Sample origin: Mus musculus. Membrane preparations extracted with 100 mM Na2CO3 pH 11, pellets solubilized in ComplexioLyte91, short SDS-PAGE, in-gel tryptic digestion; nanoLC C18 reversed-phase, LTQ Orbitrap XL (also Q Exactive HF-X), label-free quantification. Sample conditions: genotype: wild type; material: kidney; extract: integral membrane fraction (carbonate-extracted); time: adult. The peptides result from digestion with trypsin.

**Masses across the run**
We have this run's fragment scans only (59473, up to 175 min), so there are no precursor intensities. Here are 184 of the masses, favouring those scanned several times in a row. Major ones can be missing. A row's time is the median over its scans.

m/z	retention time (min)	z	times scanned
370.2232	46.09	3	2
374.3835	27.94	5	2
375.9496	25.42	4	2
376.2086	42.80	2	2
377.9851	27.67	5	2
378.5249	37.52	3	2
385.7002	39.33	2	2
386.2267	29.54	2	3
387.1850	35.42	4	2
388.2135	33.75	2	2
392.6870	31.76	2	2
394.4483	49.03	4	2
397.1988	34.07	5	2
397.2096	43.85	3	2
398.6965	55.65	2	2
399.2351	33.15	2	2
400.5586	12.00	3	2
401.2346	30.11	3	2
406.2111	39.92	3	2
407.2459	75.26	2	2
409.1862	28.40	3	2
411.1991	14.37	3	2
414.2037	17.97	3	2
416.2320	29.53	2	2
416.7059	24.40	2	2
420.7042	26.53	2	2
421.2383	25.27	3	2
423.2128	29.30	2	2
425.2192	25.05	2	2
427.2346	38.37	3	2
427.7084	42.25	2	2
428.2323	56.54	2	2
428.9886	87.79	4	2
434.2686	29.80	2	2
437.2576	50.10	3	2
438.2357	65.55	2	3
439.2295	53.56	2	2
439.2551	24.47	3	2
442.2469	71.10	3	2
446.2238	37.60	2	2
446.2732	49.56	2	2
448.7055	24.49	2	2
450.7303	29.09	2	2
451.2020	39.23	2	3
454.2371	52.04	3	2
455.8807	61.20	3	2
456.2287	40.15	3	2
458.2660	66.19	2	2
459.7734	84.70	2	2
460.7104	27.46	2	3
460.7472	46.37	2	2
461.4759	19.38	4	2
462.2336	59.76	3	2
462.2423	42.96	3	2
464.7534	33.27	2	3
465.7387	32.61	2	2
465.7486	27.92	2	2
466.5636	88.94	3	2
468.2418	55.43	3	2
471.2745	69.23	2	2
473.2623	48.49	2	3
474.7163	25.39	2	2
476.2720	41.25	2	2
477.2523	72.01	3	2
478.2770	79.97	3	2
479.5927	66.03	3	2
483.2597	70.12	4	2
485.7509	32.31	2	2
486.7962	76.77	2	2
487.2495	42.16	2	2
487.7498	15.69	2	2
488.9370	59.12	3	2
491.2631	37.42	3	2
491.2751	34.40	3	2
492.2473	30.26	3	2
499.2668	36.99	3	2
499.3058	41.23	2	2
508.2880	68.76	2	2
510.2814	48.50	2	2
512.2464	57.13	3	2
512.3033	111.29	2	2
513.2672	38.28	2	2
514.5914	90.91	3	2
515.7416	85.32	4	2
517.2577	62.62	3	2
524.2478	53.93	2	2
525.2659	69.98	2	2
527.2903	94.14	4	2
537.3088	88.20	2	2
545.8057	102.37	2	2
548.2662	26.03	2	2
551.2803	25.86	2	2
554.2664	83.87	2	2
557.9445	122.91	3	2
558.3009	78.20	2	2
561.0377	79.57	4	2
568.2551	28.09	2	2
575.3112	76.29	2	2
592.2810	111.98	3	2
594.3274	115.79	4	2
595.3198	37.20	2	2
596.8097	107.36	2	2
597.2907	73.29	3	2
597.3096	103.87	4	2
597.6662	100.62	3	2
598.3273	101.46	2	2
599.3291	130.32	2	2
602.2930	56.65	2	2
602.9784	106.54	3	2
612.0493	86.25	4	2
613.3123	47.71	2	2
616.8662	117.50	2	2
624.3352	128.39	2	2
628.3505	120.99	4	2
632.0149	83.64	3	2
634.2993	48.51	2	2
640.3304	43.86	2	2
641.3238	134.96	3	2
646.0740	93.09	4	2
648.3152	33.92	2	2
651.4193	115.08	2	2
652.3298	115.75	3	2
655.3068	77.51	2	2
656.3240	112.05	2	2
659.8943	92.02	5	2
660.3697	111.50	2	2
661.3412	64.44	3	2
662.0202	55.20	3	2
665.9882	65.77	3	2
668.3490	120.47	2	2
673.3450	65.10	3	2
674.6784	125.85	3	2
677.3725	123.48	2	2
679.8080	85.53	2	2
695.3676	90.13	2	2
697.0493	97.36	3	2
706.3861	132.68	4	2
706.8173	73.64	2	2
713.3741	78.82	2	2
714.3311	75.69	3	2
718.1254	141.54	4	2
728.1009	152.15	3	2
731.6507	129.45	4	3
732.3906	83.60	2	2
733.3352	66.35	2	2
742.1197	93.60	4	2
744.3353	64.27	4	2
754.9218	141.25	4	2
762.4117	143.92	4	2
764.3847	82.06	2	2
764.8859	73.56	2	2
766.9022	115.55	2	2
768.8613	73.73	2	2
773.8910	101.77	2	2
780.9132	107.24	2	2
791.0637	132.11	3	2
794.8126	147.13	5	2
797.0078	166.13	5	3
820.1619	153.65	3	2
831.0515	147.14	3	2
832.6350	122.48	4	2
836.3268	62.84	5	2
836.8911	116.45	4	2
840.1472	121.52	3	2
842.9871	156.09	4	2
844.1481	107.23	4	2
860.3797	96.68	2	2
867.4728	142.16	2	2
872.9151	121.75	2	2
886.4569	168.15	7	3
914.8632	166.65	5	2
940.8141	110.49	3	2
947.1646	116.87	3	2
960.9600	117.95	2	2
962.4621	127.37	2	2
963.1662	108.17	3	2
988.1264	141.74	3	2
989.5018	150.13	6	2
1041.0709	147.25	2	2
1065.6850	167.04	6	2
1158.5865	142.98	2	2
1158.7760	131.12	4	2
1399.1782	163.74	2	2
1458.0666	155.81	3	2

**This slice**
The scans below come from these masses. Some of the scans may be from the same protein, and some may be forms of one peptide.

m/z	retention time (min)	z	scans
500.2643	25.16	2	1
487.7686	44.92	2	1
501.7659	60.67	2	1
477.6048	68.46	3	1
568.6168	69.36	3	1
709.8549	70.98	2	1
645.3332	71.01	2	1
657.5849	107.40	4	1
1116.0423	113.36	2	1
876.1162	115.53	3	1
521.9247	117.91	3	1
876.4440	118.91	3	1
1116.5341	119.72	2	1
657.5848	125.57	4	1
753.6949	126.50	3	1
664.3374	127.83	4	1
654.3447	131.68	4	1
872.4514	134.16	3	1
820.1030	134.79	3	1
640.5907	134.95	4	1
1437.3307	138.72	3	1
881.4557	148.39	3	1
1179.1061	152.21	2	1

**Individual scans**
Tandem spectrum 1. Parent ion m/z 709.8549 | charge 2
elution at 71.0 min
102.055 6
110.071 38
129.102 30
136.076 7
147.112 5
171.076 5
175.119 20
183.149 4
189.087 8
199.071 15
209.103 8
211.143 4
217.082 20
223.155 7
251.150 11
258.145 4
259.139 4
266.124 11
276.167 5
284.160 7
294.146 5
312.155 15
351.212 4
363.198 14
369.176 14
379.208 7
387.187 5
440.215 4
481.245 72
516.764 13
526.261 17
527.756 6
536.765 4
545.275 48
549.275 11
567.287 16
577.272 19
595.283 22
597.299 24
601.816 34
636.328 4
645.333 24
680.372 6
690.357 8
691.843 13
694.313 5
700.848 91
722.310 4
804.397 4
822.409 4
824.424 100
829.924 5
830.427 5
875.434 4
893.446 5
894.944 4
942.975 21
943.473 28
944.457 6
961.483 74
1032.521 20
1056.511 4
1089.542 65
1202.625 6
Annotated peaks:
175.119	y(1) +R
276.167	y(2) +T
363.198	y(3) +S
526.261	y(4) +Y
597.299	y(5) +A
824.424	y(7) +LN
961.483	y(8) +H
481.245	y(8) 2+
1032.521	y(9) +A
516.764	y(9) 2+
1089.542	y(10) +G
545.275	y(10) 2+
1202.625	y(11) +I
601.816	y(11) 2+
645.333	y(12) 2+ +S
217.082	b(2) +ES
387.187	b(4) +IG
595.283	b(6) +AH
822.409	b(8) +LN
893.446	b(9) +A
1056.511	b(10) +Y
259.139	y(2)-NH3
694.313	y(6)-NH3
943.473	y(8)-H2O
944.457	y(8)-NH3
536.765	y(10)-NH3 2+
636.328	y(12)-H2O 2+
199.071	b(2)-H2O
312.155	b(3)-H2O
369.176	b(4)-H2O
440.215	b(5)-H2O
577.272	b(6)-H2O
690.357	b(7)-H2O
804.397	b(8)-H2O
875.434	b(9)-H2O
102.055	a(1)
189.087	a(2)
567.287	a(6)
700.848	parent-H2O 2+
209.103	int. AH
223.155	int. HL-CO
251.150	int. HL
258.145	int. SIG
266.124	int. GAH
379.208	int. IGAH
110.071	imm(H)
136.076	imm(Y)
Rank 1: ESIGAHLNAYSTR
P(correct): 99%

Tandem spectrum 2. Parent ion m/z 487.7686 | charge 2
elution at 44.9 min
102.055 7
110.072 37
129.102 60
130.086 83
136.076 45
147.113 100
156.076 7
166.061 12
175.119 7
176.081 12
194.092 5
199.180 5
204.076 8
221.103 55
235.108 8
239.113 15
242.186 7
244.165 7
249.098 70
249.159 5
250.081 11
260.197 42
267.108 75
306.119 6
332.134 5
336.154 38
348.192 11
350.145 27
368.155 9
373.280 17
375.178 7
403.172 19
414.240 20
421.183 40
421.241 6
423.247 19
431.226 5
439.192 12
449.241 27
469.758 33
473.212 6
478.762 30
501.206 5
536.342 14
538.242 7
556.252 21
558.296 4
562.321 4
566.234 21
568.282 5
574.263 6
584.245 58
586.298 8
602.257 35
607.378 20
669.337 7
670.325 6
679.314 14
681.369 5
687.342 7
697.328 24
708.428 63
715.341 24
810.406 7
Annotated peaks:
147.113	y(1) +K
260.197	y(2) +I
373.280	y(3) +L
536.342	y(4) +Y
607.378	y(5) +A
708.428	y(6) +T
423.247	y(7) 2+ +H
267.108	b(2) +EH
368.155	b(3) +T
439.192	b(4) +A
602.257	b(5) +Y
715.341	b(6) +L
129.102	y(1)-H2O
130.086	y(1)-NH3
242.186	y(2)-H2O
414.240	y(7)-H2O 2+
249.098	b(2)-H2O
350.145	b(3)-H2O
421.183	b(4)-H2O
584.245	b(5)-H2O
697.328	b(6)-H2O
810.406	b(7)-H2O
102.055	a(1)
239.113	a(2)
574.263	a(5)
687.342	a(6)
478.762	parent-H2O 2+
235.108	int. AY
336.154	int. TAY
348.192	int. AYL
449.241	int. TAYL
473.212	int. HTAY
110.072	imm(H)
136.076	imm(Y)
Rank 1: EHTAYLIK
P(correct): 99%

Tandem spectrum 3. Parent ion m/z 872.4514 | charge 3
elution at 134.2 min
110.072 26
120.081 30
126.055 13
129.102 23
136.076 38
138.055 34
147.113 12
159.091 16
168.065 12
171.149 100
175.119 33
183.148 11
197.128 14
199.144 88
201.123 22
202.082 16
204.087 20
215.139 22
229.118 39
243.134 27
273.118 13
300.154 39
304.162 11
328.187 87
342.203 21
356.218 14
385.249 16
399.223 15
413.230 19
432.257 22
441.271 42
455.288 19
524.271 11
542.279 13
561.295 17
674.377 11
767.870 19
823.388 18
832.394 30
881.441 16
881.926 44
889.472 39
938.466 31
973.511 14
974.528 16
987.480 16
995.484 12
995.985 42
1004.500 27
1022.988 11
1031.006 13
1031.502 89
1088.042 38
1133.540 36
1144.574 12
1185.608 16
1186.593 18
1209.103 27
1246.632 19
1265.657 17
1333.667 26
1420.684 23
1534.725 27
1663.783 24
Annotated peaks:
175.119	y(1) +R
304.162	y(2) +E
432.257	y(3) +K
561.295	y(4) +E
674.377	y(5) +I
889.472	y(7) +SQ
1004.500	y(8) +D
1133.540	y(9) +E
1246.632	y(10) +L
1333.667	y(11) +S
1420.684	y(12) +S
1534.725	y(13) +N
767.870	y(13) 2+
1663.783	y(14) +Q[+0.9840]
832.394	y(14) 2+
881.926	y(15) 2+ +V
938.466	y(16) 2+ +I
995.985	y(17) 2+ +D
1031.502	y(18) 2+ +A
1088.042	y(19) 2+ +L
1144.574	y(20) 2+ +L
1209.103	y(21) 2+ +E
199.144	b(2) +VV
328.187	b(3) +E
441.271	b(4) +L
987.480	y(8)-NH3
823.388	y(14)-H2O 2+
1022.988	y(18)-NH3 2+
1265.657	b(12)-NH3
171.149	a(2)
201.123	int. SL
202.082	int. NS
215.139	int. EL-CO
229.118	int. VE
243.134	int. EL
300.154	int. LAD
342.203	int. VEL
356.218	int. ELL
399.223	int. ADIV
455.288	int. VELL
Rank 1: VVELLADIVQ[+0.9840]NSSLEDSQIEKER
P(correct): 98%

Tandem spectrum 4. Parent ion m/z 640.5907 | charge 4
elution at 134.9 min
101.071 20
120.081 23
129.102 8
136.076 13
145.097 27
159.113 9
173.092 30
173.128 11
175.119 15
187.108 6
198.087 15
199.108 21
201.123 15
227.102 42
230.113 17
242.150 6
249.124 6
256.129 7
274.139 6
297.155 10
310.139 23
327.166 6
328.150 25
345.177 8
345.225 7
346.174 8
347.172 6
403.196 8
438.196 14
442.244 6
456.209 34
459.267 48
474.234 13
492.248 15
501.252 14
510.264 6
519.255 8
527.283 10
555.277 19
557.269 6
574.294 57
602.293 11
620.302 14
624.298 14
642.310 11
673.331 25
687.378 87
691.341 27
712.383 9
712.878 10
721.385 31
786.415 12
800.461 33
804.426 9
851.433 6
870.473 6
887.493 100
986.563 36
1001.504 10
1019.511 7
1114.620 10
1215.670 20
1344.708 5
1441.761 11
Annotated peaks:
175.119	y(1) +R
345.225	y(3) +GL
459.267	y(4) +N
574.294	y(5) +D
687.378	y(6) +L
800.461	y(7) +I
887.493	y(8) +S
986.563	y(9) +V
1114.620	y(10) +Q
1215.670	y(11) +T
1344.708	y(12) +E
1441.761	y(13) +P
721.385	y(13) 2+
173.092	b(2) +TA
274.139	b(3) +T
492.248	b(5) +FA
620.302	b(6) +Q
691.341	b(7) +A
804.426	b(8) +L
1019.511	b(10) +QS
442.244	y(4)-NH3
557.269	y(5)-NH3
870.473	y(8)-NH3
712.383	y(13)-H2O 2+
712.878	y(13)-NH3 2+
256.129	b(3)-H2O
403.196	b(4)-H2O
474.234	b(5)-H2O
602.293	b(6)-H2O
673.331	b(7)-H2O
786.415	b(8)-H2O
1001.504	b(10)-H2O
145.097	a(2)
159.113	int. SV-CO
173.128	int. SI-CO
187.108	int. SV
199.108	int. PE-CO
201.123	int. SI
227.102	int. PE
230.113	int. TQ
242.150	int. LQ
249.124	int. TF
310.139	int. PET-H2O
328.150	int. PET
347.172	int. FAQ
456.209	int. PETQ
555.277	int. PETQV
642.310	int. PETQVS
101.071	imm(Q)
120.081	imm(F)
Rank 1: TATFAQALQSVPETQVSILDNGLR
P(correct): 99%

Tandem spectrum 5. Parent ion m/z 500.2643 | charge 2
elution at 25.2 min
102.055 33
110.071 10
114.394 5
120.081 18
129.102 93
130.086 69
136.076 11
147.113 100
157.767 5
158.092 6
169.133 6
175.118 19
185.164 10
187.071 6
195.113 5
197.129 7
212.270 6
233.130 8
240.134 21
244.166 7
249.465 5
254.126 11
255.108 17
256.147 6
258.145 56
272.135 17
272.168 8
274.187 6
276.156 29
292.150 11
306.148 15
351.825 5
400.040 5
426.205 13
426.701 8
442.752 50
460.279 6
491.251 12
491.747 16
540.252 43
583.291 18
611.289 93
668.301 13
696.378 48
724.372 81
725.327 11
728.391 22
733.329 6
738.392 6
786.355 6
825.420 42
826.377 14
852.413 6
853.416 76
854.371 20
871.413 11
Annotated peaks:
147.113	y(1) +K
276.156	y(2) +E
460.279	y(4) +AL
728.391	y(7) +PGN
442.752	y(8) 2+ +R
272.135	b(2) +N[+0.9840]R
426.205	b(4) +PG
540.252	b(5) +N
611.289	b(6) +A
306.148	b(6) 2+
724.372	b(7) +L
853.416	b(8) +E
129.102	y(1)-H2O
130.086	y(1)-NH3
258.145	y(2)-H2O
254.126	b(2)-H2O
255.108	b(2)-NH3
583.291	a(6)
696.378	a(7)
825.420	a(8)
491.747	parent-NH3 2+
102.055	imm(E)
Rank 1: N[+0.9840]RPGNALEK
P(correct): 99%

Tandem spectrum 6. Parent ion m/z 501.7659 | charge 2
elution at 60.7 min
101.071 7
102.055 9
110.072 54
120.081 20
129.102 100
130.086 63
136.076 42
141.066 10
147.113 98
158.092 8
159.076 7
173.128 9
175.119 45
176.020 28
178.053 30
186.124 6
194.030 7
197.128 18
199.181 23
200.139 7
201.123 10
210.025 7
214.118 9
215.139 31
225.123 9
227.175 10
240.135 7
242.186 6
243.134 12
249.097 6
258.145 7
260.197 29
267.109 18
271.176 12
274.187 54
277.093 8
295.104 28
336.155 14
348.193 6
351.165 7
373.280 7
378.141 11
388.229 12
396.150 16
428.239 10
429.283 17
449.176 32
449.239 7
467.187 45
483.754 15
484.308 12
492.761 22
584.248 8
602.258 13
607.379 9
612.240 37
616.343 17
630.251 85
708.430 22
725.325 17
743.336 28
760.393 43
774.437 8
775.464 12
Against scan 2, the neutral mass is about 27.99 Da heavier. The peaks in common include scan 2's y(1), y(2), y(3), y(5) and y(6). Moved by the same mass: that scan's b(2) to 295.104, b(3) to 396.150, b(4) to 467.187, b(5) to 630.251, b(6) to 743.336.
Annotated peaks:
147.113	y(1) +K
260.197	y(2) +I
373.280	y(3) +L
607.379	y(5) +AY
708.430	y(6) +T
295.104	b(2) +[+27.9949]-EH
396.150	b(3) +T
467.187	b(4) +A
630.251	b(5) +Y
743.336	b(6) +L
129.102	y(1)-H2O
130.086	y(1)-NH3
242.186	y(2)-H2O
277.093	b(2)-H2O
378.141	b(3)-H2O
449.176	b(4)-H2O
612.240	b(5)-H2O
725.325	b(6)-H2O
267.109	a(2)
602.258	a(5)
492.761	parent-H2O 2+
199.181	int. LI-CO
227.175	int. LI
336.155	int. TAY
348.193	int. AYL
449.239	int. TAYL
102.055	imm(E)
110.072	imm(H)
136.076	imm(Y)
Rank 1: [+27.9949]-EHTAYLIK
P(correct): 85%

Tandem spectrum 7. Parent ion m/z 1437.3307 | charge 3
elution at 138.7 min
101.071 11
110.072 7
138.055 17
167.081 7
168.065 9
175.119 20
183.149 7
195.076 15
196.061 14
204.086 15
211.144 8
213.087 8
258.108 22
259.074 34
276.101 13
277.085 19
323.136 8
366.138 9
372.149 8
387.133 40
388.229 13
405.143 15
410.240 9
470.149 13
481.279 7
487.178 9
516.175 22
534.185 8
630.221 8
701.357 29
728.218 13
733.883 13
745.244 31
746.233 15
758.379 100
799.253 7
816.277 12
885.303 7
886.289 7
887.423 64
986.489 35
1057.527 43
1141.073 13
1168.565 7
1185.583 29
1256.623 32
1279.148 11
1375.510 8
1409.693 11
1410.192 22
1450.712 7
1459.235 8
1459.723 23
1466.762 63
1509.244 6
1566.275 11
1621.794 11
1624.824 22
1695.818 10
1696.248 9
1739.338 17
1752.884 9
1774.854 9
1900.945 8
Annotated peaks:
175.119	y(1) +R
388.229	y(3) +NV
701.357	y(6) +PSE
758.379	y(7) +G
887.423	y(8) +E
986.489	y(9) +V
1057.527	y(10) +A
1185.583	y(11) +Q
1256.623	y(12) +A
1466.762	y(14) +PL
733.883	y(14) 2+
1624.824	y(16) +GT
1752.884	y(17) +Q
1409.693	y(26) 2+
1459.235	y(27) 2+ +V
277.085	b(2) +EM[+15.9949]
405.143	b(3) +Q
534.185	b(4) +E
1168.565	y(11)-NH3
1450.712	y(27)-NH3 2+
213.087	b(2)-CH4SO
259.074	b(2)-H2O
387.133	b(3)-H2O
516.175	b(4)-H2O
630.221	b(5)-H2O
745.244	b(6)-H2O
746.233	b(6)-NH3
816.277	b(7)-H2O
183.149	int. PL-CO
211.144	int. PL
258.108	int. QE
276.101	int. M[+15.9949]Q
372.149	int. QEN
410.240	int. PLAQ
481.279	int. PLAQA
487.178	int. QEND
101.071	imm(Q)
110.072	imm(H)
1410.192	y(26) 2+ isotope
Rank 1: EM[+15.9949]QENDASMQNVVFDYLHATAFQGTPLAQAVEGPSENVR
P(correct): 90%

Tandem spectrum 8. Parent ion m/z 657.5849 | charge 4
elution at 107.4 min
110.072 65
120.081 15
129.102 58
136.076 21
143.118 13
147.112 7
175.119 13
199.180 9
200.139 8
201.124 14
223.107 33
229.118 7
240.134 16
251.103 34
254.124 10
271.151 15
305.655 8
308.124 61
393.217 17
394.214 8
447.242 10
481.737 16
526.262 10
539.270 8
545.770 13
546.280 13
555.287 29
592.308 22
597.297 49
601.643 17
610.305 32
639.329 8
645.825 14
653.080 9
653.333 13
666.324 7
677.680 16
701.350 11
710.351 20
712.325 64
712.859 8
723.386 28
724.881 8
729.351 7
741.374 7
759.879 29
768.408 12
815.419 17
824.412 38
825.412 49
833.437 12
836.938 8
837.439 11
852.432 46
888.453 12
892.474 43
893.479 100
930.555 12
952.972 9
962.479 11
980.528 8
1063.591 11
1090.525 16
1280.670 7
Relative to scan 1, this peptide measures about 1208.62 Da heavier. Recurring here: scan 1's y(1), y(4) and y(5).
Annotated peaks:
175.119	y(1) +R
526.262	y(4) +YST
597.297	y(5) +A
712.325	y(6) +N[+0.9840]
825.412	y(7) +L
962.479	y(8) +H
481.737	y(8) 2+
1090.525	y(10) +GA
545.770	y(10) 2+
645.825	y(12) 2+ +SI
710.351	y(13) 2+ +E
759.879	y(14) 2+ +V
824.412	y(15) 2+ +E
888.453	y(16) 2+ +K
952.972	y(17) 2+ +E
271.151	b(2) +NR
539.270	b(5) +PGN
610.305	b(6) +A
305.655	b(6) 2+
723.386	b(7) +L
852.432	b(8) +E
980.528	b(9) +K
555.287	b(10) 2+ +E
712.859	b(13) 2+ +VES
833.437	b(16) 2+ +IGA
601.643	b(17) 3+ +H
639.329	b(18) 3+ +L
677.680	b(19) 3+ +N[+0.9840]
701.350	b(20) 3+ +A
254.124	b(2)-NH3
546.280	b(10)-H2O 2+
653.080	parent-H2O 4+
653.333	parent-NH3 4+
201.124	int. SI
223.107	int. YS-CO
229.118	int. EV
251.103	int. YS
110.072	imm(H)
136.076	imm(Y)
Rank 1: NRPGNALEKEVESIGAHLN[+0.9840]AYSTR
P(correct): 99%

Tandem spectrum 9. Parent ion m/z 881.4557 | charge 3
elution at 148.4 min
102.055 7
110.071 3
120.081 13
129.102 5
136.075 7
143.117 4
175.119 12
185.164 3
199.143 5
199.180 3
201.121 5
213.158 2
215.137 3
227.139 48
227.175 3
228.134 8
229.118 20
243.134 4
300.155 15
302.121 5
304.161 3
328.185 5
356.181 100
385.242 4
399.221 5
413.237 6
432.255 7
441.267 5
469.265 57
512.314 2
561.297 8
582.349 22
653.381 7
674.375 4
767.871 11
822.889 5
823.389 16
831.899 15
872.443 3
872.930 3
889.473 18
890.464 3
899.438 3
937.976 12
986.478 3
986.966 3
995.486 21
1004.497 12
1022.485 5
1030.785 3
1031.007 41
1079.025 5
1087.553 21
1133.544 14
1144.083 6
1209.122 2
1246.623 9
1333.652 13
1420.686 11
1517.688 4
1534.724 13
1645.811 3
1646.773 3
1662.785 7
Against scan 3, this peptide measures about 27.01 Da heavier. Recurring here: scan 3's y(7), y(8), y(9), y(10), y(11), y(12), y(13) and y(13) 2+.
Annotated peaks:
175.119	y(1) +R
304.161	y(2) +E
432.255	y(3) +K
561.297	y(4) +E
674.375	y(5) +I
889.473	y(7) +SQ
1004.497	y(8) +D
1133.544	y(9) +E
1246.623	y(10) +L
1333.652	y(11) +S
1420.686	y(12) +S
1534.724	y(13) +N
767.871	y(13) 2+
1662.785	y(14) +Q
831.899	y(14) 2+
937.976	y(16) 2+ +IV
995.486	y(17) 2+ +D
1031.007	y(18) 2+ +A
1087.553	y(19) 2+ +L
1144.083	y(20) 2+ +L
227.139	b(2) +[+27.9949]-VV
356.181	b(3) +E
469.265	b(4) +L
582.349	b(5) +L
653.381	b(6) +A
872.443	y(7)-NH3
986.478	y(8)-H2O
1517.688	y(13)-NH3
822.889	y(14)-H2O 2+
823.389	y(14)-NH3 2+
872.930	y(15)-NH3 2+
986.966	y(17)-NH3 2+
1022.485	y(18)-NH3 2+
1079.025	y(19)-NH3 2+
199.143	a(2)
328.185	a(3)
441.267	a(4)
185.164	int. IV-CO
199.180	int. LL-CO
201.121	int. SL
213.158	int. IV
215.137	int. EL-CO
227.175	int. LL
228.134	int. VQ
229.118	int. VE
243.134	int. EL
300.155	int. LAD
399.221	int. ADIV
413.237	int. LLAD
102.055	imm(E)
Rank 1: [+27.9949]-VVELLADIVQNSSLEDSQIEKER
P(correct): 90%

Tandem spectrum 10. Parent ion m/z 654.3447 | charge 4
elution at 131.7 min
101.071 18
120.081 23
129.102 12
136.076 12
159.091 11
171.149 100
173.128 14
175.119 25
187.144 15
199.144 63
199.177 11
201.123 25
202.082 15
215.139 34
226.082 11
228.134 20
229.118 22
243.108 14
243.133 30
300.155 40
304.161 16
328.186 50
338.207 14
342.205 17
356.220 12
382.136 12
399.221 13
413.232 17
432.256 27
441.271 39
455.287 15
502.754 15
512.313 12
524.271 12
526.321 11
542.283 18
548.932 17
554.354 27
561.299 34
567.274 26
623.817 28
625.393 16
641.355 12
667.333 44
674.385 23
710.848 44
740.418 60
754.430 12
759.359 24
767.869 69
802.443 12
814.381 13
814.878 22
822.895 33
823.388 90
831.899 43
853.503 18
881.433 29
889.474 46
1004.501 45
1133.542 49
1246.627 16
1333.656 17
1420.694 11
Compared with scan 3, the neutral mass is about 0.98 Da lighter. Recurring here: scan 3's y(5), y(7), y(8), y(9), y(10), y(11), y(12) and y(13) 2+. Shifted by that mass, divided by the ion's charge: that scan's y(14) 2+ to 831.899, y(15) 2+ to 881.433.
Annotated peaks:
175.119	y(1) +R
304.161	y(2) +E
432.256	y(3) +K
561.299	y(4) +E
674.385	y(5) +I
802.443	y(6) +Q
889.474	y(7) +S
1004.501	y(8) +D
502.754	y(8) 2+
1133.542	y(9) +E
567.274	y(9) 2+
1246.627	y(10) +L
623.817	y(10) 2+
1333.656	y(11) +S
667.333	y(11) 2+
1420.694	y(12) +S
710.848	y(12) 2+
767.869	y(13) 2+ +N
831.899	y(14) 2+ +Q
881.433	y(15) 2+ +V
199.144	b(2) +VV
328.186	b(3) +E
441.271	b(4) +L
554.354	b(5) +L
625.393	b(6) +A
740.418	b(7) +D
853.503	b(8) +I
759.359	y(13)-NH3 2+
822.895	y(14)-H2O 2+
823.388	y(14)-NH3 2+
171.149	a(2)
173.128	int. SL-CO
201.123	int. SL
202.082	int. NS
215.139	int. EL-CO
228.134	int. VQ
229.118	int. VE
243.108	int. QN
243.133	int. EL
300.155	int. LAD
338.207	int. ELL-H2O
342.205	int. VEL
356.220	int. ELL
399.221	int. ADIV
455.287	int. VELL
101.071	imm(Q)
Rank 1: VVELLADIVQNSSLEDSQIEKER
P(correct): 99%

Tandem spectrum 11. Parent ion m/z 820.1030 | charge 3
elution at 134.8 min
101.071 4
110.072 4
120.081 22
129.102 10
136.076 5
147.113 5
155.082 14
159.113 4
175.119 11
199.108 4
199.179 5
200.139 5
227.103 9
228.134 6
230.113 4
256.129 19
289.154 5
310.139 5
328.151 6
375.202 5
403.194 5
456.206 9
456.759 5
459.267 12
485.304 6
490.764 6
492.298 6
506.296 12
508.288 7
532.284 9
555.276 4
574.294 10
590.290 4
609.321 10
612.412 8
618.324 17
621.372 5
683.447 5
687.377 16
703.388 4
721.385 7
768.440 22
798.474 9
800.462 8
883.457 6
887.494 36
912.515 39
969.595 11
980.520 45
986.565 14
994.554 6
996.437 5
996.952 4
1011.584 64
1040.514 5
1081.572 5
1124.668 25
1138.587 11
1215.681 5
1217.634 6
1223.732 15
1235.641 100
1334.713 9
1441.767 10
Against scan 4, this peptide measures about 101.05 Da lighter. Recurring here: scan 4's y(5), y(6), y(7), y(8), y(9), y(11), y(13) and y(13) 2+. Shifted by that mass: scan 4's b(7) to 590.290 (b(6) here).
Annotated peaks:
175.119	y(1) +R
459.267	y(4) +NGL
574.294	y(5) +D
687.377	y(6) +L
800.462	y(7) +I
887.494	y(8) +S
986.565	y(9) +V
1215.681	y(11) +TQ
1441.767	y(13) +PE
721.385	y(13) 2+
590.290	b(6)
155.082	b(2)-H2O
310.139	int. PET-H2O
328.151	int. PET
456.206	int. PETQ
555.276	int. PETQV
101.071	imm(Q)
120.081	imm(F)
Rank 1: ATFAQALQSVPETQVSILDNGLR
P(correct): 99%

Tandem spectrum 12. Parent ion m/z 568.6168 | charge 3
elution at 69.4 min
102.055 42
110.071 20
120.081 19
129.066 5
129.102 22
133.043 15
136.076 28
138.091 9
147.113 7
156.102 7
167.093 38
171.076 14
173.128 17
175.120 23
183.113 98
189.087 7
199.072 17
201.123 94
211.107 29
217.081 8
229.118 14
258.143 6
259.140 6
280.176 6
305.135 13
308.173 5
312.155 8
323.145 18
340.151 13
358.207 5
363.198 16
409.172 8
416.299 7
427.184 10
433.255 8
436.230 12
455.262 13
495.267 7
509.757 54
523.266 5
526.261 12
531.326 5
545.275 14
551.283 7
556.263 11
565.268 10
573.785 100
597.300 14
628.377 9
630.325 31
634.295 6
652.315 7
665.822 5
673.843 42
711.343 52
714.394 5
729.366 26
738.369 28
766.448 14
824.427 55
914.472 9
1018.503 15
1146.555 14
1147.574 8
Compared with scan 1, the neutral mass is about 285.13 Da heavier. The peaks in common include that scan's y(1), y(3), y(4), y(5) and y(7).
Annotated peaks:
175.120	y(1) +R
363.198	y(3) +ST
526.261	y(4) +Y
597.300	y(5) +A
711.343	y(6) +N
824.427	y(7) +L
1018.503	y(8) +H[+57.0215]
509.757	y(8) 2+
545.275	y(9) 2+ +A
1146.555	y(10) +G
573.785	y(10) 2+
630.325	y(11) 2+ +I
673.843	y(12) 2+ +S
738.369	y(13) 2+ +E
229.118	b(2) +EV
259.140	y(2)-NH3
565.268	y(10)-NH3 2+
729.366	y(13)-H2O 2+
211.107	b(2)-H2O
340.151	b(3)-H2O
427.184	b(4)-H2O
102.055	a(1)
201.123	a(2)
129.066	int. GA
171.076	int. ST-H2O
189.087	int. ST
199.072	int. ES-H2O
217.081	int. ES
258.143	int. SIG
280.176	int. H[+57.0215]L-CO
308.173	int. H[+57.0215]L
323.145	int. GAH[+57.0215]
436.230	int. IGAH[+57.0215]
110.071	imm(H)
136.076	imm(Y)
Rank 1: EVESIGAH[+57.0215]LNAYSTR
P(correct): 90%

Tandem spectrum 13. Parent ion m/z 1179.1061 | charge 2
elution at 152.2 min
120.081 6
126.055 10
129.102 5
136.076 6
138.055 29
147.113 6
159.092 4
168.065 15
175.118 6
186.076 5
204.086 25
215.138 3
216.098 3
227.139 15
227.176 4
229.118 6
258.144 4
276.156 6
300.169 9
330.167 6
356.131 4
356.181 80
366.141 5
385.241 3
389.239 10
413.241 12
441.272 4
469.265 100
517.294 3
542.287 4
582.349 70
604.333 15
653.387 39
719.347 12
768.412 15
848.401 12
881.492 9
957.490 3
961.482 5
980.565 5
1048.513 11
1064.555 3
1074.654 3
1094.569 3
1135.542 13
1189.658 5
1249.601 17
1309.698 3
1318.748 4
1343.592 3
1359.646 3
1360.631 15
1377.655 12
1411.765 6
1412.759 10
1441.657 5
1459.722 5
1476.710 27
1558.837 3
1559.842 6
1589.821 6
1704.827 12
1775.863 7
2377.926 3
Relative to scan 9, this peptide measures about 285.15 Da lighter. The peaks in common include scan 9's b(2), b(3), b(4), b(5) and b(6). Shifted by that mass: scan 9's y(3) to 147.113 (y(1) here), y(4) to 276.156 (y(2) here), y(7) to 604.333 (y(5) here), y(9) to 848.401 (y(7) here), y(10) to 961.482 (y(8) here).
Annotated peaks:
147.113	y(1) +K
276.156	y(2) +E
389.239	y(3) +I
517.294	y(4) +Q
604.333	y(5) +S
848.401	y(7) +ED
961.482	y(8) +L
1048.513	y(9) +S
1135.542	y(10) +S
1377.655	y(12) +QN
1476.710	y(13) +V
1704.827	y(15) +DI
1775.863	y(16) +A
227.139	b(2) +[+27.9949]-VV
356.181	b(3) +E
469.265	b(4) +L
582.349	b(5) +L
653.387	b(6) +A
768.412	b(7) +D
881.492	b(8) +I
980.565	b(9) +V
1309.698	b(12) +QNS
129.102	y(1)-H2O
258.144	y(2)-H2O
1359.646	y(12)-H2O
1360.631	y(12)-NH3
441.272	a(4)
216.098	int. SQ
227.176	int. LL
229.118	int. VE
330.167	int. SLE
413.241	int. LLAD
Rank 1: [+27.9949]-VVELLADIVQNSSLEDSQIEK
P(correct): 90%

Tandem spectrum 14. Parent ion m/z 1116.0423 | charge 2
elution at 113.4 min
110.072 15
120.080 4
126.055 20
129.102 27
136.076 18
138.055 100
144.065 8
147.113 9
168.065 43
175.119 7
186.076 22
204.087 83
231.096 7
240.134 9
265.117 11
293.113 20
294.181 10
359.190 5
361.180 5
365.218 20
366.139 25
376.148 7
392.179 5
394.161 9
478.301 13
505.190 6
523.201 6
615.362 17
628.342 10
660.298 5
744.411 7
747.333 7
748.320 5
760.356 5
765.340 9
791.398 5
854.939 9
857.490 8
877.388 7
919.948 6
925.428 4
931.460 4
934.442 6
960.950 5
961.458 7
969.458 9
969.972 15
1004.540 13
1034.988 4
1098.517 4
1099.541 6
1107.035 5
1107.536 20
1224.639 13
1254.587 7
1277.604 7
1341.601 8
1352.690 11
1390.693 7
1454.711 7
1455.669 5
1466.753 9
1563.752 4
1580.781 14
Annotated peaks:
147.113	y(1) +K
294.181	y(2) +F
365.218	y(3) +A
478.301	y(4) +L
615.362	y(5) +H
744.411	y(6) +E
857.490	y(7) +L
1004.540	y(8) +F
1224.639	y(10) +GY
1352.690	y(12) +GA
1466.753	y(13) +N
1580.781	y(14) +N
854.939	y(15) 2+ +K
969.972	y(17) 2+ +TE
293.113	b(2) +YE
394.161	b(3) +T
523.201	b(4) +E
765.340	b(6) +KN
877.388	b(15) 2+
969.458	b(17) 2+ +LA
129.102	y(1)-H2O
1563.752	y(14)-NH3
961.458	y(17)-NH3 2+
376.148	b(3)-H2O
505.190	b(4)-H2O
747.333	b(6)-H2O
748.320	b(6)-NH3
925.428	b(16)-NH3 2+
960.950	b(17)-NH3 2+
265.117	a(2)
1107.035	parent-H2O 2+
1107.536	parent-NH3 2+
231.096	int. ET
359.190	int. TEK
110.072	imm(H)
120.080	imm(F)
136.076	imm(Y)
Rank 1: YETEKNNGAGYFLEHLAFK
P(correct): 99%

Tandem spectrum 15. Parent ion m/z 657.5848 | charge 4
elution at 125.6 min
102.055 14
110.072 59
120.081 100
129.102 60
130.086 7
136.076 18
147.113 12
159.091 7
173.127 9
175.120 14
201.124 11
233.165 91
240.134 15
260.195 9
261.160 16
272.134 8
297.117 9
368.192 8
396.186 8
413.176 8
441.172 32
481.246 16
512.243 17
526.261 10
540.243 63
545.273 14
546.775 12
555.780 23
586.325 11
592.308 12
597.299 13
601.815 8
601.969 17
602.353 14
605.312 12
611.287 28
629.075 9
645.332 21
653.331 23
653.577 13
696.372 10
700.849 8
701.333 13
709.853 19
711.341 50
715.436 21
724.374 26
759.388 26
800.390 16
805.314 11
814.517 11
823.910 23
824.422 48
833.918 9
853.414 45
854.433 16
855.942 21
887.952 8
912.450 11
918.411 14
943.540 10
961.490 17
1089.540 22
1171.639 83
Same precursor as scan 8, but 18 min later. A modification may sit on another residue here, which would move the fragments between the two sites. Recurring here: that scan's y(1), y(4) and y(5).
Annotated peaks:
175.120	y(1) +R
526.261	y(4) +YST
597.299	y(5) +A
711.341	y(6) +N
824.422	y(7) +L
961.490	y(8) +H
481.246	y(8) 2+
1089.540	y(10) +GA
545.273	y(10) 2+
601.815	y(11) 2+ +I
645.332	y(12) 2+ +S
709.853	y(13) 2+ +E
759.388	y(14) 2+ +V
823.910	y(15) 2+ +E
887.952	y(16) 2+ +K
592.308	y(16) 3+
272.134	b(2) +N[+0.9840]R
611.287	b(6)
724.374	b(7) +L
853.414	b(8) +E
555.780	b(10) 2+ +KE
605.312	b(11) 2+ +V
833.918	b(16) 2+
601.969	b(17) 3+ +H
700.849	y(13)-H2O 2+
701.333	y(13)-NH3 2+
546.775	b(10)-H2O 2+
696.372	a(7)
653.331	parent-NH3 4+
173.127	int. SI-CO
201.124	int. SI
102.055	imm(E)
110.072	imm(H)
136.076	imm(Y)
653.577	parent-NH3 4+ isotope
Rank 1: N[+0.9840]RPGNALEKEVESIGAHLNAYSTR
P(correct): 85%
Next best: NRPGN[+0.9840]ALEKEVESIGAHLNAYSTR (10%)
Too few site-determining ions to place the modification firmly.

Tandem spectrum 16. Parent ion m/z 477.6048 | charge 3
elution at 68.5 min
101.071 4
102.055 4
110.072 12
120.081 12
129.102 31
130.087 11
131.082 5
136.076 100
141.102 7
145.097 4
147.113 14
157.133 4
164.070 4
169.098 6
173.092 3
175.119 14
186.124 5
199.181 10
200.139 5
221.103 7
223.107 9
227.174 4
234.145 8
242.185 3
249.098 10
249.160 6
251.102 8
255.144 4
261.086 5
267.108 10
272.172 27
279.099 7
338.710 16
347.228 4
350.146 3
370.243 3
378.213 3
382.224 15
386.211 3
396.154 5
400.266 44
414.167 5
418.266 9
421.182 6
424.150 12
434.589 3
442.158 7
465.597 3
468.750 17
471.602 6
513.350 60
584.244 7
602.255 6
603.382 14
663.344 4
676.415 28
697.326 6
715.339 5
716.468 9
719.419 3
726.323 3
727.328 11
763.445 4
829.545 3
Relative to scan 2, the neutral mass is about 456.27 Da heavier. Recurring here: that scan's b(2), b(5), b(6) and y(1). Shifted by that mass: that scan's y(2) to 716.468 (y(6) here), y(3) to 829.545 (y(7) here).
Annotated peaks:
147.113	y(1) +K
234.145	y(2) +S
347.228	y(3) +L
418.266	y(4) +A
603.382	y(5) +K[+57.0215]
716.468	y(6) +I
829.545	y(7) +L
434.589	y(11) 3+
267.108	b(2) +EH
602.255	b(5) +TAY
715.339	b(6) +L
129.102	y(1)-H2O
130.087	y(1)-NH3
249.098	b(2)-H2O
350.146	b(3)-H2O
421.182	b(4)-H2O
584.244	b(5)-H2O
697.326	b(6)-H2O
102.055	a(1)
471.602	parent-H2O 3+
370.243	int. IK[+57.0215]A
110.072	imm(H)
136.076	imm(Y)
Rank 1: EHTAYLIK[+57.0215]ALSK
P(correct): 90%

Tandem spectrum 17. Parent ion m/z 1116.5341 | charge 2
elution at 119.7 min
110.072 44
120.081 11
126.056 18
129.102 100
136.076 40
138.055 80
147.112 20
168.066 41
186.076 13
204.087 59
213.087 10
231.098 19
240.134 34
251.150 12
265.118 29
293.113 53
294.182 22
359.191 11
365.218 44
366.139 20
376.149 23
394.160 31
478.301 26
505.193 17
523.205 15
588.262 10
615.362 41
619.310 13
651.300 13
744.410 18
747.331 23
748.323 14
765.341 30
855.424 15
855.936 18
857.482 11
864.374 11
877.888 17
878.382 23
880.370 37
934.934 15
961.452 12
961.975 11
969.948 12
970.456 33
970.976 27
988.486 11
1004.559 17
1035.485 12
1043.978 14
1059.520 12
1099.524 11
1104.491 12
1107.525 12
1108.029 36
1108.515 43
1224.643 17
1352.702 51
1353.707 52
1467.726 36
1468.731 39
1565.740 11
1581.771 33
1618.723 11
Relative to scan 14, this peptide measures about 0.98 Da heavier. Shared peaks include scan 14's y(3), y(4), y(5), y(6), y(7), y(8), y(10) and y(12). Moved by the same mass, divided by the ion's charge: that scan's b(15) 2+ to 877.888, b(17) 2+ to 969.948, y(13) to 1467.726, y(14) to 1581.771.
Annotated peaks:
147.112	y(1) +K
294.182	y(2) +F
365.218	y(3) +A
478.301	y(4) +L
615.362	y(5) +H
744.410	y(6) +E
857.482	y(7) +L
1004.559	y(8) +F
1224.643	y(10) +GY
1352.702	y(12) +GA
1467.726	y(13) +N[+0.9840]
1581.771	y(14) +N
293.113	b(2) +YE
394.160	b(3) +T
523.205	b(4) +E
651.300	b(5) +K
765.341	b(6) +N
880.370	b(7) +N[+0.9840]
877.888	b(15) 2+
969.948	b(17) 2+ +LA
129.102	y(1)-H2O
961.975	y(17)-NH3 2+
376.149	b(3)-H2O
505.193	b(4)-H2O
747.331	b(6)-H2O
748.323	b(6)-NH3
265.118	a(2)
1107.525	parent-H2O 2+
1108.029	parent-NH3 2+
213.087	int. ET-H2O
231.098	int. ET
251.150	int. HL
359.191	int. TEK
110.072	imm(H)
120.081	imm(F)
136.076	imm(Y)
878.382	b(15) 2+ isotope
1353.707	y(12) isotope
1468.731	y(13) isotope
Rank 1: YETEKNN[+0.9840]GAGYFLEHLAFK
P(correct): 99%

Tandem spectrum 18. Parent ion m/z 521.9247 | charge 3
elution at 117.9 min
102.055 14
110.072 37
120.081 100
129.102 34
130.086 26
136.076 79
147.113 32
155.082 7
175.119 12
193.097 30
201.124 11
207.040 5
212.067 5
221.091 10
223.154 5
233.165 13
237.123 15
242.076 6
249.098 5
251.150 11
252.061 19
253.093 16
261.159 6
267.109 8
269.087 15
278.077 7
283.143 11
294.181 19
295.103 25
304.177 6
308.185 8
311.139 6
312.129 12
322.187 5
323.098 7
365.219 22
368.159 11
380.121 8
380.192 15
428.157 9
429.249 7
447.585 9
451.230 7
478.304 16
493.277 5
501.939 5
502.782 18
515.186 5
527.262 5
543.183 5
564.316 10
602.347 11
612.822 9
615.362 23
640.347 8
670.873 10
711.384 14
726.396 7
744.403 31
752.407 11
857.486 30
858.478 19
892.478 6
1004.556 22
Annotated peaks:
147.113	y(1) +K
294.181	y(2) +F
365.219	y(3) +A
478.304	y(4) +L
615.362	y(5) +H
308.185	y(5) 2+
744.403	y(6) +E
857.486	y(7) +L
429.249	y(7) 2+
1004.556	y(8) +F
502.782	y(8) 2+
612.822	y(10) 2+ +GY
212.067	b(2) +NN[-17.0265]
269.087	b(3) +G
129.102	y(1)-H2O
130.086	y(1)-NH3
726.396	y(6)-H2O
252.061	b(3)-NH3
323.098	b(4)-NH3
380.121	b(5)-NH3
543.183	b(6)-NH3
193.097	int. GY-CO
221.091	int. GY
223.154	int. HL-CO
233.165	int. FL-CO
249.098	int. EH-H2O
251.150	int. HL
261.159	int. FL
267.109	int. EH
283.143	int. YF-CO
311.139	int. YF
322.187	int. HLA
368.159	int. GYF
380.192	int. LEH
451.230	int. EHLA
493.277	int. LEHL
527.262	int. FLEH
102.055	imm(E)
110.072	imm(H)
120.081	imm(F)
136.076	imm(Y)
Rank 1: NN[-17.0265]GAGYFLEHLAFK
P(correct): 35%
Next best: N[-17.0265]NGAGYFLEHLAFK (35%)
Too few site-determining ions to place the modification firmly.

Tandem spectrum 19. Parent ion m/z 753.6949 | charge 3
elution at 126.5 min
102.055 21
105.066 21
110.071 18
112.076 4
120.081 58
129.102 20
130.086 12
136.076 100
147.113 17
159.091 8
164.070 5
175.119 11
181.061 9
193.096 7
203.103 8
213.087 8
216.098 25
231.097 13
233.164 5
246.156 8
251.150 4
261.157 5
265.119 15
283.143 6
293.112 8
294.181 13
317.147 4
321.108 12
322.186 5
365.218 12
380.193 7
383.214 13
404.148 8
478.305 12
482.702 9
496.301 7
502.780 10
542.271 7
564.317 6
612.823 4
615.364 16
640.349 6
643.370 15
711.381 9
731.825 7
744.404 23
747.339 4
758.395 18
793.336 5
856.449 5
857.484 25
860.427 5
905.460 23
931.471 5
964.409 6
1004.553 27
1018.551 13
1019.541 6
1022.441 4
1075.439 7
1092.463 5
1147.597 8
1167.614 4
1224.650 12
Relative to scan 14, the neutral mass is about 27.99 Da heavier. Shared peaks include scan 14's y(2), y(3), y(4), y(5), y(6), y(7), y(8) and y(10). Moved by the same mass: that scan's b(2) to 321.108, b(6) to 793.336.
Annotated peaks:
147.113	y(1) +K
294.181	y(2) +F
365.218	y(3) +A
478.305	y(4) +L
615.364	y(5) +H
744.404	y(6) +E
857.484	y(7) +L
1004.553	y(8) +F
502.780	y(8) 2+
1167.614	y(9) +Y
1224.650	y(10) +G
612.823	y(10) 2+
321.108	b(2) +[+27.9949]-YE
793.336	b(6)
964.409	b(8) +NG
482.702	b(8) 2+
1092.463	b(10) +AG
129.102	y(1)-H2O
130.086	y(1)-NH3
404.148	b(3)-H2O
1075.439	b(10)-NH3
164.070	a(1)
293.112	a(2)
203.103	int. ET-CO
213.087	int. ET-H2O
231.097	int. ET
233.164	int. FL-CO
251.150	int. HL
261.157	int. FL
322.186	int. HLA
380.193	int. LEH
102.055	imm(E)
110.071	imm(H)
120.081	imm(F)
136.076	imm(Y)
Rank 1: [+27.9949]-YETEKNNGAGYFLEHLAFK
P(correct): 85%

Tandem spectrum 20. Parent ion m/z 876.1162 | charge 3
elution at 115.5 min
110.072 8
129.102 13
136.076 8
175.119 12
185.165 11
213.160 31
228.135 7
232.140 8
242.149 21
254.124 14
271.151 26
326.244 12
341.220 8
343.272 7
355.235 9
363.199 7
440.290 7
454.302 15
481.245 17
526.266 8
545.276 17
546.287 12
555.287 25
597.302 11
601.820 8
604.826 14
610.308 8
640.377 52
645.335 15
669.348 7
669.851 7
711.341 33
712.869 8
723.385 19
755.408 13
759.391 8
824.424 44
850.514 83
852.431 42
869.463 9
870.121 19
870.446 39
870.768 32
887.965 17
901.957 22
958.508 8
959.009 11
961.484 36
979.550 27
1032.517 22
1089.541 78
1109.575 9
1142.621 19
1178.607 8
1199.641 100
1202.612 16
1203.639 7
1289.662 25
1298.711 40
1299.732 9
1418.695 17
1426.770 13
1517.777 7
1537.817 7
Relative to scan 15, the neutral mass is about 0.98 Da lighter. Recurring here: scan 15's y(8), y(8) 2+, y(10), y(10) 2+, y(11) 2+, y(12) 2+, y(14) 2+ and y(16) 2+. Shifted by that mass, divided by the ion's charge: that scan's b(2) to 271.151, b(6) to 610.308, b(7) to 723.385, b(8) to 852.431, b(10) 2+ to 555.287.
Annotated peaks:
175.119	y(1) +R
363.199	y(3) +ST
526.266	y(4) +Y
597.302	y(5) +A
711.341	y(6) +N
824.424	y(7) +L
961.484	y(8) +H
481.245	y(8) 2+
1032.517	y(9) +A
1089.541	y(10) +G
545.276	y(10) 2+
1202.612	y(11) +I
601.820	y(11) 2+
1289.662	y(12) +S
645.335	y(12) 2+
1418.695	y(13) +E
1517.777	y(14) +V
759.391	y(14) 2+
887.965	y(16) 2+ +KE
1178.607	y(22) 2+
271.151	b(2) +NR
610.308	b(6)
723.385	b(7) +L
852.431	b(8) +E
1109.575	b(10) +KE
555.287	b(10) 2+
604.826	b(11) 2+ +V
669.348	b(12) 2+ +E
712.869	b(13) 2+ +S
1537.817	b(14) +I
901.957	b(17) 2+ +GAH
958.508	b(18) 2+ +L
254.124	b(2)-NH3
546.287	b(10)-H2O 2+
870.121	parent-H2O 3+
870.446	parent-NH3 3+
228.135	int. LN
242.149	int. IGA
110.072	imm(H)
136.076	imm(Y)
669.851	b(12) 2+ isotope
959.009	b(18) 2+ isotope
Rank 1: NRPGNALEKEVESIGAHLNAYSTR
P(correct): 99%
Probable second peptide in the scan: VLIQVGYEPLPPTIGR/2 at m/z 876.51, with b(2) 213.160, y(2) 232.140, b(3) 326.244, b(4) 454.302, y(6) 640.377, y(8) 850.514, y(10) 1142.621, y(11) 1199.641, y(12) 1298.711, y(13) 1426.770

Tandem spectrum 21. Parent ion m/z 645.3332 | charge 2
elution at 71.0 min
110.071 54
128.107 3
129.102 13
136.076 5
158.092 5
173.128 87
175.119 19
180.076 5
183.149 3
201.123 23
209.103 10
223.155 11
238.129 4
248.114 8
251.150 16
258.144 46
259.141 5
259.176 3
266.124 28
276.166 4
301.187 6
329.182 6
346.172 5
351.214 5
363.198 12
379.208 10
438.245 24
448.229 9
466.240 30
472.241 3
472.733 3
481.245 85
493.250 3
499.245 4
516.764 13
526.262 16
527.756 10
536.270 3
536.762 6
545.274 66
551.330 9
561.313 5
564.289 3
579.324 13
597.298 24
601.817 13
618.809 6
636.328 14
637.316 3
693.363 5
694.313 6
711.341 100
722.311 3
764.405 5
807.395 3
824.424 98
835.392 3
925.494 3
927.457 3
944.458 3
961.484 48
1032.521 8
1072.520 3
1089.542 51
Against scan 1, this peptide measures about 129.04 Da lighter. The peaks in common include scan 1's y(7), y(8), y(8) 2+, y(9), y(9) 2+, y(10), y(10) 2+ and y(11) 2+. Moved by the same mass: scan 1's b(4) to 258.144 (b(3) here), b(6) to 466.240 (b(5) here), b(8) to 693.363 (b(7) here), b(9) to 764.405 (b(8) here).
Annotated peaks:
175.119	y(1) +R
276.166	y(2) +T
363.198	y(3) +S
526.262	y(4) +Y
597.298	y(5) +A
711.341	y(6) +N
824.424	y(7) +L
961.484	y(8) +H
481.245	y(8) 2+
1032.521	y(9) +A
516.764	y(9) 2+
1089.542	y(10) +G
545.274	y(10) 2+
601.817	y(11) 2+ +I
201.123	b(2) +SI
258.144	b(3) +G
329.182	b(4) +A
466.240	b(5) +H
579.324	b(6) +L
693.363	b(7) +N
764.405	b(8) +A
158.092	y(1)-NH3
259.141	y(2)-NH3
346.172	y(3)-NH3
694.313	y(6)-NH3
807.395	y(7)-NH3
944.458	y(8)-NH3
472.241	y(8)-H2O 2+
472.733	y(8)-NH3 2+
1072.520	y(10)-NH3
536.270	y(10)-H2O 2+
536.762	y(10)-NH3 2+
448.229	b(5)-H2O
561.313	b(6)-H2O
499.245	b(10)-NH3 2+
173.128	a(2)
301.187	a(4)
438.245	a(5)
551.330	a(6)
636.328	parent-H2O 2+
209.103	int. AH
223.155	int. HL-CO
251.150	int. HL
266.124	int. GAH
379.208	int. IGAH
110.071	imm(H)
136.076	imm(Y)
Rank 1: SIGAHLNAYSTR
P(correct): 99%

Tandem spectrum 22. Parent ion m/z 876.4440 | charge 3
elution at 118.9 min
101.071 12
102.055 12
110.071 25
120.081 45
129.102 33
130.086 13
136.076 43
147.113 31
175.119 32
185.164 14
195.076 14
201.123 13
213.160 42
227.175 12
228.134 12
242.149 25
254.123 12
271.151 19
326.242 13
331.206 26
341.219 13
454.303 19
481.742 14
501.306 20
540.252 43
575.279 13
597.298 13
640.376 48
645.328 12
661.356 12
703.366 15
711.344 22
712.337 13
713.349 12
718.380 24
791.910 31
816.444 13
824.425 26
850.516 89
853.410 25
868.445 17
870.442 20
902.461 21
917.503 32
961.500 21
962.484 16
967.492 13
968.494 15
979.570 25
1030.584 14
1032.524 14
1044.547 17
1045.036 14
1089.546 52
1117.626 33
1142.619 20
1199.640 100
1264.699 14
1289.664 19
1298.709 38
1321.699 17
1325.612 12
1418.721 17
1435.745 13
The same neutral mass as scan 15, at another charge, but 7 min earlier. A modification may sit on another residue here, which would move the fragments between the two sites. The peaks in common include scan 15's b(8), y(1), y(5), y(6), y(7), y(8), y(10) and y(12) 2+.
Annotated peaks:
175.119	y(1) +R
597.298	y(5)
711.344	y(6) +N
824.425	y(7) +L
961.500	y(8) +H
1032.524	y(9) +A
1089.546	y(10) +G
1289.664	y(12) +SI
645.328	y(12) 2+
1418.721	y(13) +E
1044.547	y(19) 2+
271.151	b(2) +NR
540.252	b(5) +PGN[+0.9840]
853.410	b(8) +ALE
713.349	b(13) 2+
902.461	b(17) 2+
254.123	b(2)-NH3
870.442	parent-H2O 3+
242.149	int. IGA
102.055	imm(E)
110.071	imm(H)
136.076	imm(Y)
Rank 1: NRPGN[+0.9840]ALEKEVESIGAHLNAYSTR
P(correct): 98%

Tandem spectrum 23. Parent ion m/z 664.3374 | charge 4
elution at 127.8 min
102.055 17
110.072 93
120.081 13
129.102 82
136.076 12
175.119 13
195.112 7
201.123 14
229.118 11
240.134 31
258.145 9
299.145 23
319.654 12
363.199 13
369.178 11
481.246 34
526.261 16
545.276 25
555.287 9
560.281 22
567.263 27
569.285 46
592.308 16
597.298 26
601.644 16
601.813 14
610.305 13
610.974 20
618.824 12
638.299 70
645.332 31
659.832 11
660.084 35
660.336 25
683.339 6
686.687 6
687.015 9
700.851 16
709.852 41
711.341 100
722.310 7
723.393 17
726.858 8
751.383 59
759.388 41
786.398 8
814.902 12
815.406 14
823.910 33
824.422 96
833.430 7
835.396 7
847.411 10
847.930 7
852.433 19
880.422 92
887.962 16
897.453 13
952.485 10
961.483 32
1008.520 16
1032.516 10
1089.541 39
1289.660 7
Relative to scan 20, the neutral mass is about 27.99 Da heavier. Shared peaks include scan 20's y(9), y(10), y(10) 2+, y(11) 2+, y(12), y(12) 2+, y(14) 2+ and y(16) 2+. Shifted by that mass, divided by the ion's charge: that scan's b(2) to 299.145, b(6) to 638.299, b(7) to 751.383, b(8) to 880.422, b(10) 2+ to 569.285.
Annotated peaks:
175.119	y(1) +R
363.199	y(3) +ST
526.261	y(4) +Y
597.298	y(5) +A
711.341	y(6) +N
824.422	y(7) +L
961.483	y(8) +H
481.246	y(8) 2+
1032.516	y(9) +A
1089.541	y(10) +G
545.276	y(10) 2+
601.813	y(11) 2+ +I
1289.660	y(12) +S
645.332	y(12) 2+
709.852	y(13) 2+ +E
759.388	y(14) 2+ +V
823.910	y(15) 2+ +E
887.962	y(16) 2+ +K
592.308	y(16) 3+
952.485	y(17) 2+ +E
299.145	b(2) +[+27.9949]-NR
567.263	b(5) +PGN
638.299	b(6) +A
319.654	b(6) 2+
751.383	b(7) +L
880.422	b(8) +E
1008.520	b(9) +K
569.285	b(10) 2+ +E
618.824	b(11) 2+ +V
683.339	b(12) 2+ +E
726.858	b(13) 2+ +S
610.974	b(17) 3+
686.687	b(19) 3+ +LN
700.851	y(13)-H2O 2+
814.902	y(15)-H2O 2+
560.281	b(10)-H2O 2+
610.305	b(11)-NH3 2+
723.393	a(7)
852.433	a(8)
659.832	parent-H2O 4+
660.084	parent-NH3 4+
201.123	int. SI
229.118	int. EV
240.134	int. EK-H2O
258.145	int. EK
102.055	imm(E)
110.072	imm(H)
136.076	imm(Y)
660.336	parent-NH3 4+ isotope
687.015	b(19) 3+ isotope
815.406	y(15)-H2O 2+ isotope
Rank 1: [+27.9949]-NRPGNALEKEVESIGAHLNAYSTR
P(correct): 85%

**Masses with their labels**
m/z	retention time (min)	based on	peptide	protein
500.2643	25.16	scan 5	N[+0.9840]RPGNALEK	Uqcrc1
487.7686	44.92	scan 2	EHTAYLIK	Uqcrc1
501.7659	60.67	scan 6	[+27.9949]-EHTAYLIK	Uqcrc1
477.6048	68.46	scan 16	EHTAYLIK[+57.0215]ALSK	Uqcrc1
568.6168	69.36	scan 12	EVESIGAH[+57.0215]LNAYSTR	Uqcrc1
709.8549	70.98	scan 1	ESIGAHLNAYSTR	Uqcrc1
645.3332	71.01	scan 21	SIGAHLNAYSTR	Uqcrc1
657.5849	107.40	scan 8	NRPGNALEKEVESIGAHLN[+0.9840]AYSTR	Uqcrc1
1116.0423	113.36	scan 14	YETEKNNGAGYFLEHLAFK	Uqcrc1
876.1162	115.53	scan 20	NRPGNALEKEVESIGAHLNAYSTR	Uqcrc1
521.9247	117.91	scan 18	NN[-17.0265]GAGYFLEHLAFK (only a guess)	Uqcrc1, if the peptide is right
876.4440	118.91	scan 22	NRPGN[+0.9840]ALEKEVESIGAHLNAYSTR	Uqcrc1
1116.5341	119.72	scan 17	YETEKNN[+0.9840]GAGYFLEHLAFK	Uqcrc1
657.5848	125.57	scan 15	N[+0.9840]RPGNALEKEVESIGAHLNAYSTR (site uncertain)	Uqcrc1
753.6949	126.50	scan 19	[+27.9949]-YETEKNNGAGYFLEHLAFK	Uqcrc1
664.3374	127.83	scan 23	[+27.9949]-NRPGNALEKEVESIGAHLNAYSTR	Uqcrc1
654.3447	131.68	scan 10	VVELLADIVQNSSLEDSQIEKER	Uqcrc1
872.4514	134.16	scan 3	VVELLADIVQ[+0.9840]NSSLEDSQIEKER	Uqcrc1
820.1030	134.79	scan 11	ATFAQALQSVPETQVSILDNGLR	Uqcrc1
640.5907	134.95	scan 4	TATFAQALQSVPETQVSILDNGLR	Uqcrc1
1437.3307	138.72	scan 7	EM[+15.9949]QENDASMQNVVFDYLHATAFQGTPLAQAVEGPSENVR	Uqcrc1
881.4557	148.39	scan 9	[+27.9949]-VVELLADIVQNSSLEDSQIEKER	Uqcrc1
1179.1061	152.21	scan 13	[+27.9949]-VVELLADIVQNSSLEDSQIEK	Uqcrc1

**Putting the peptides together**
- Scans 1, 2, 3, 4, 5, 6, 7, 8, 9, 10, 11, 12, 13, 14, 15, 16, 17, 19, 20, 21, 22 and 23: 13 peptides of Cytochrome b-c1 complex subunit 1, mitochondrial (Uqcrc1, Q9CZ13). These scans cover residues 35-58, 81-99, 103-138, 143-165 and 171-209 of its 480 residues. Scan 18 may belong here too.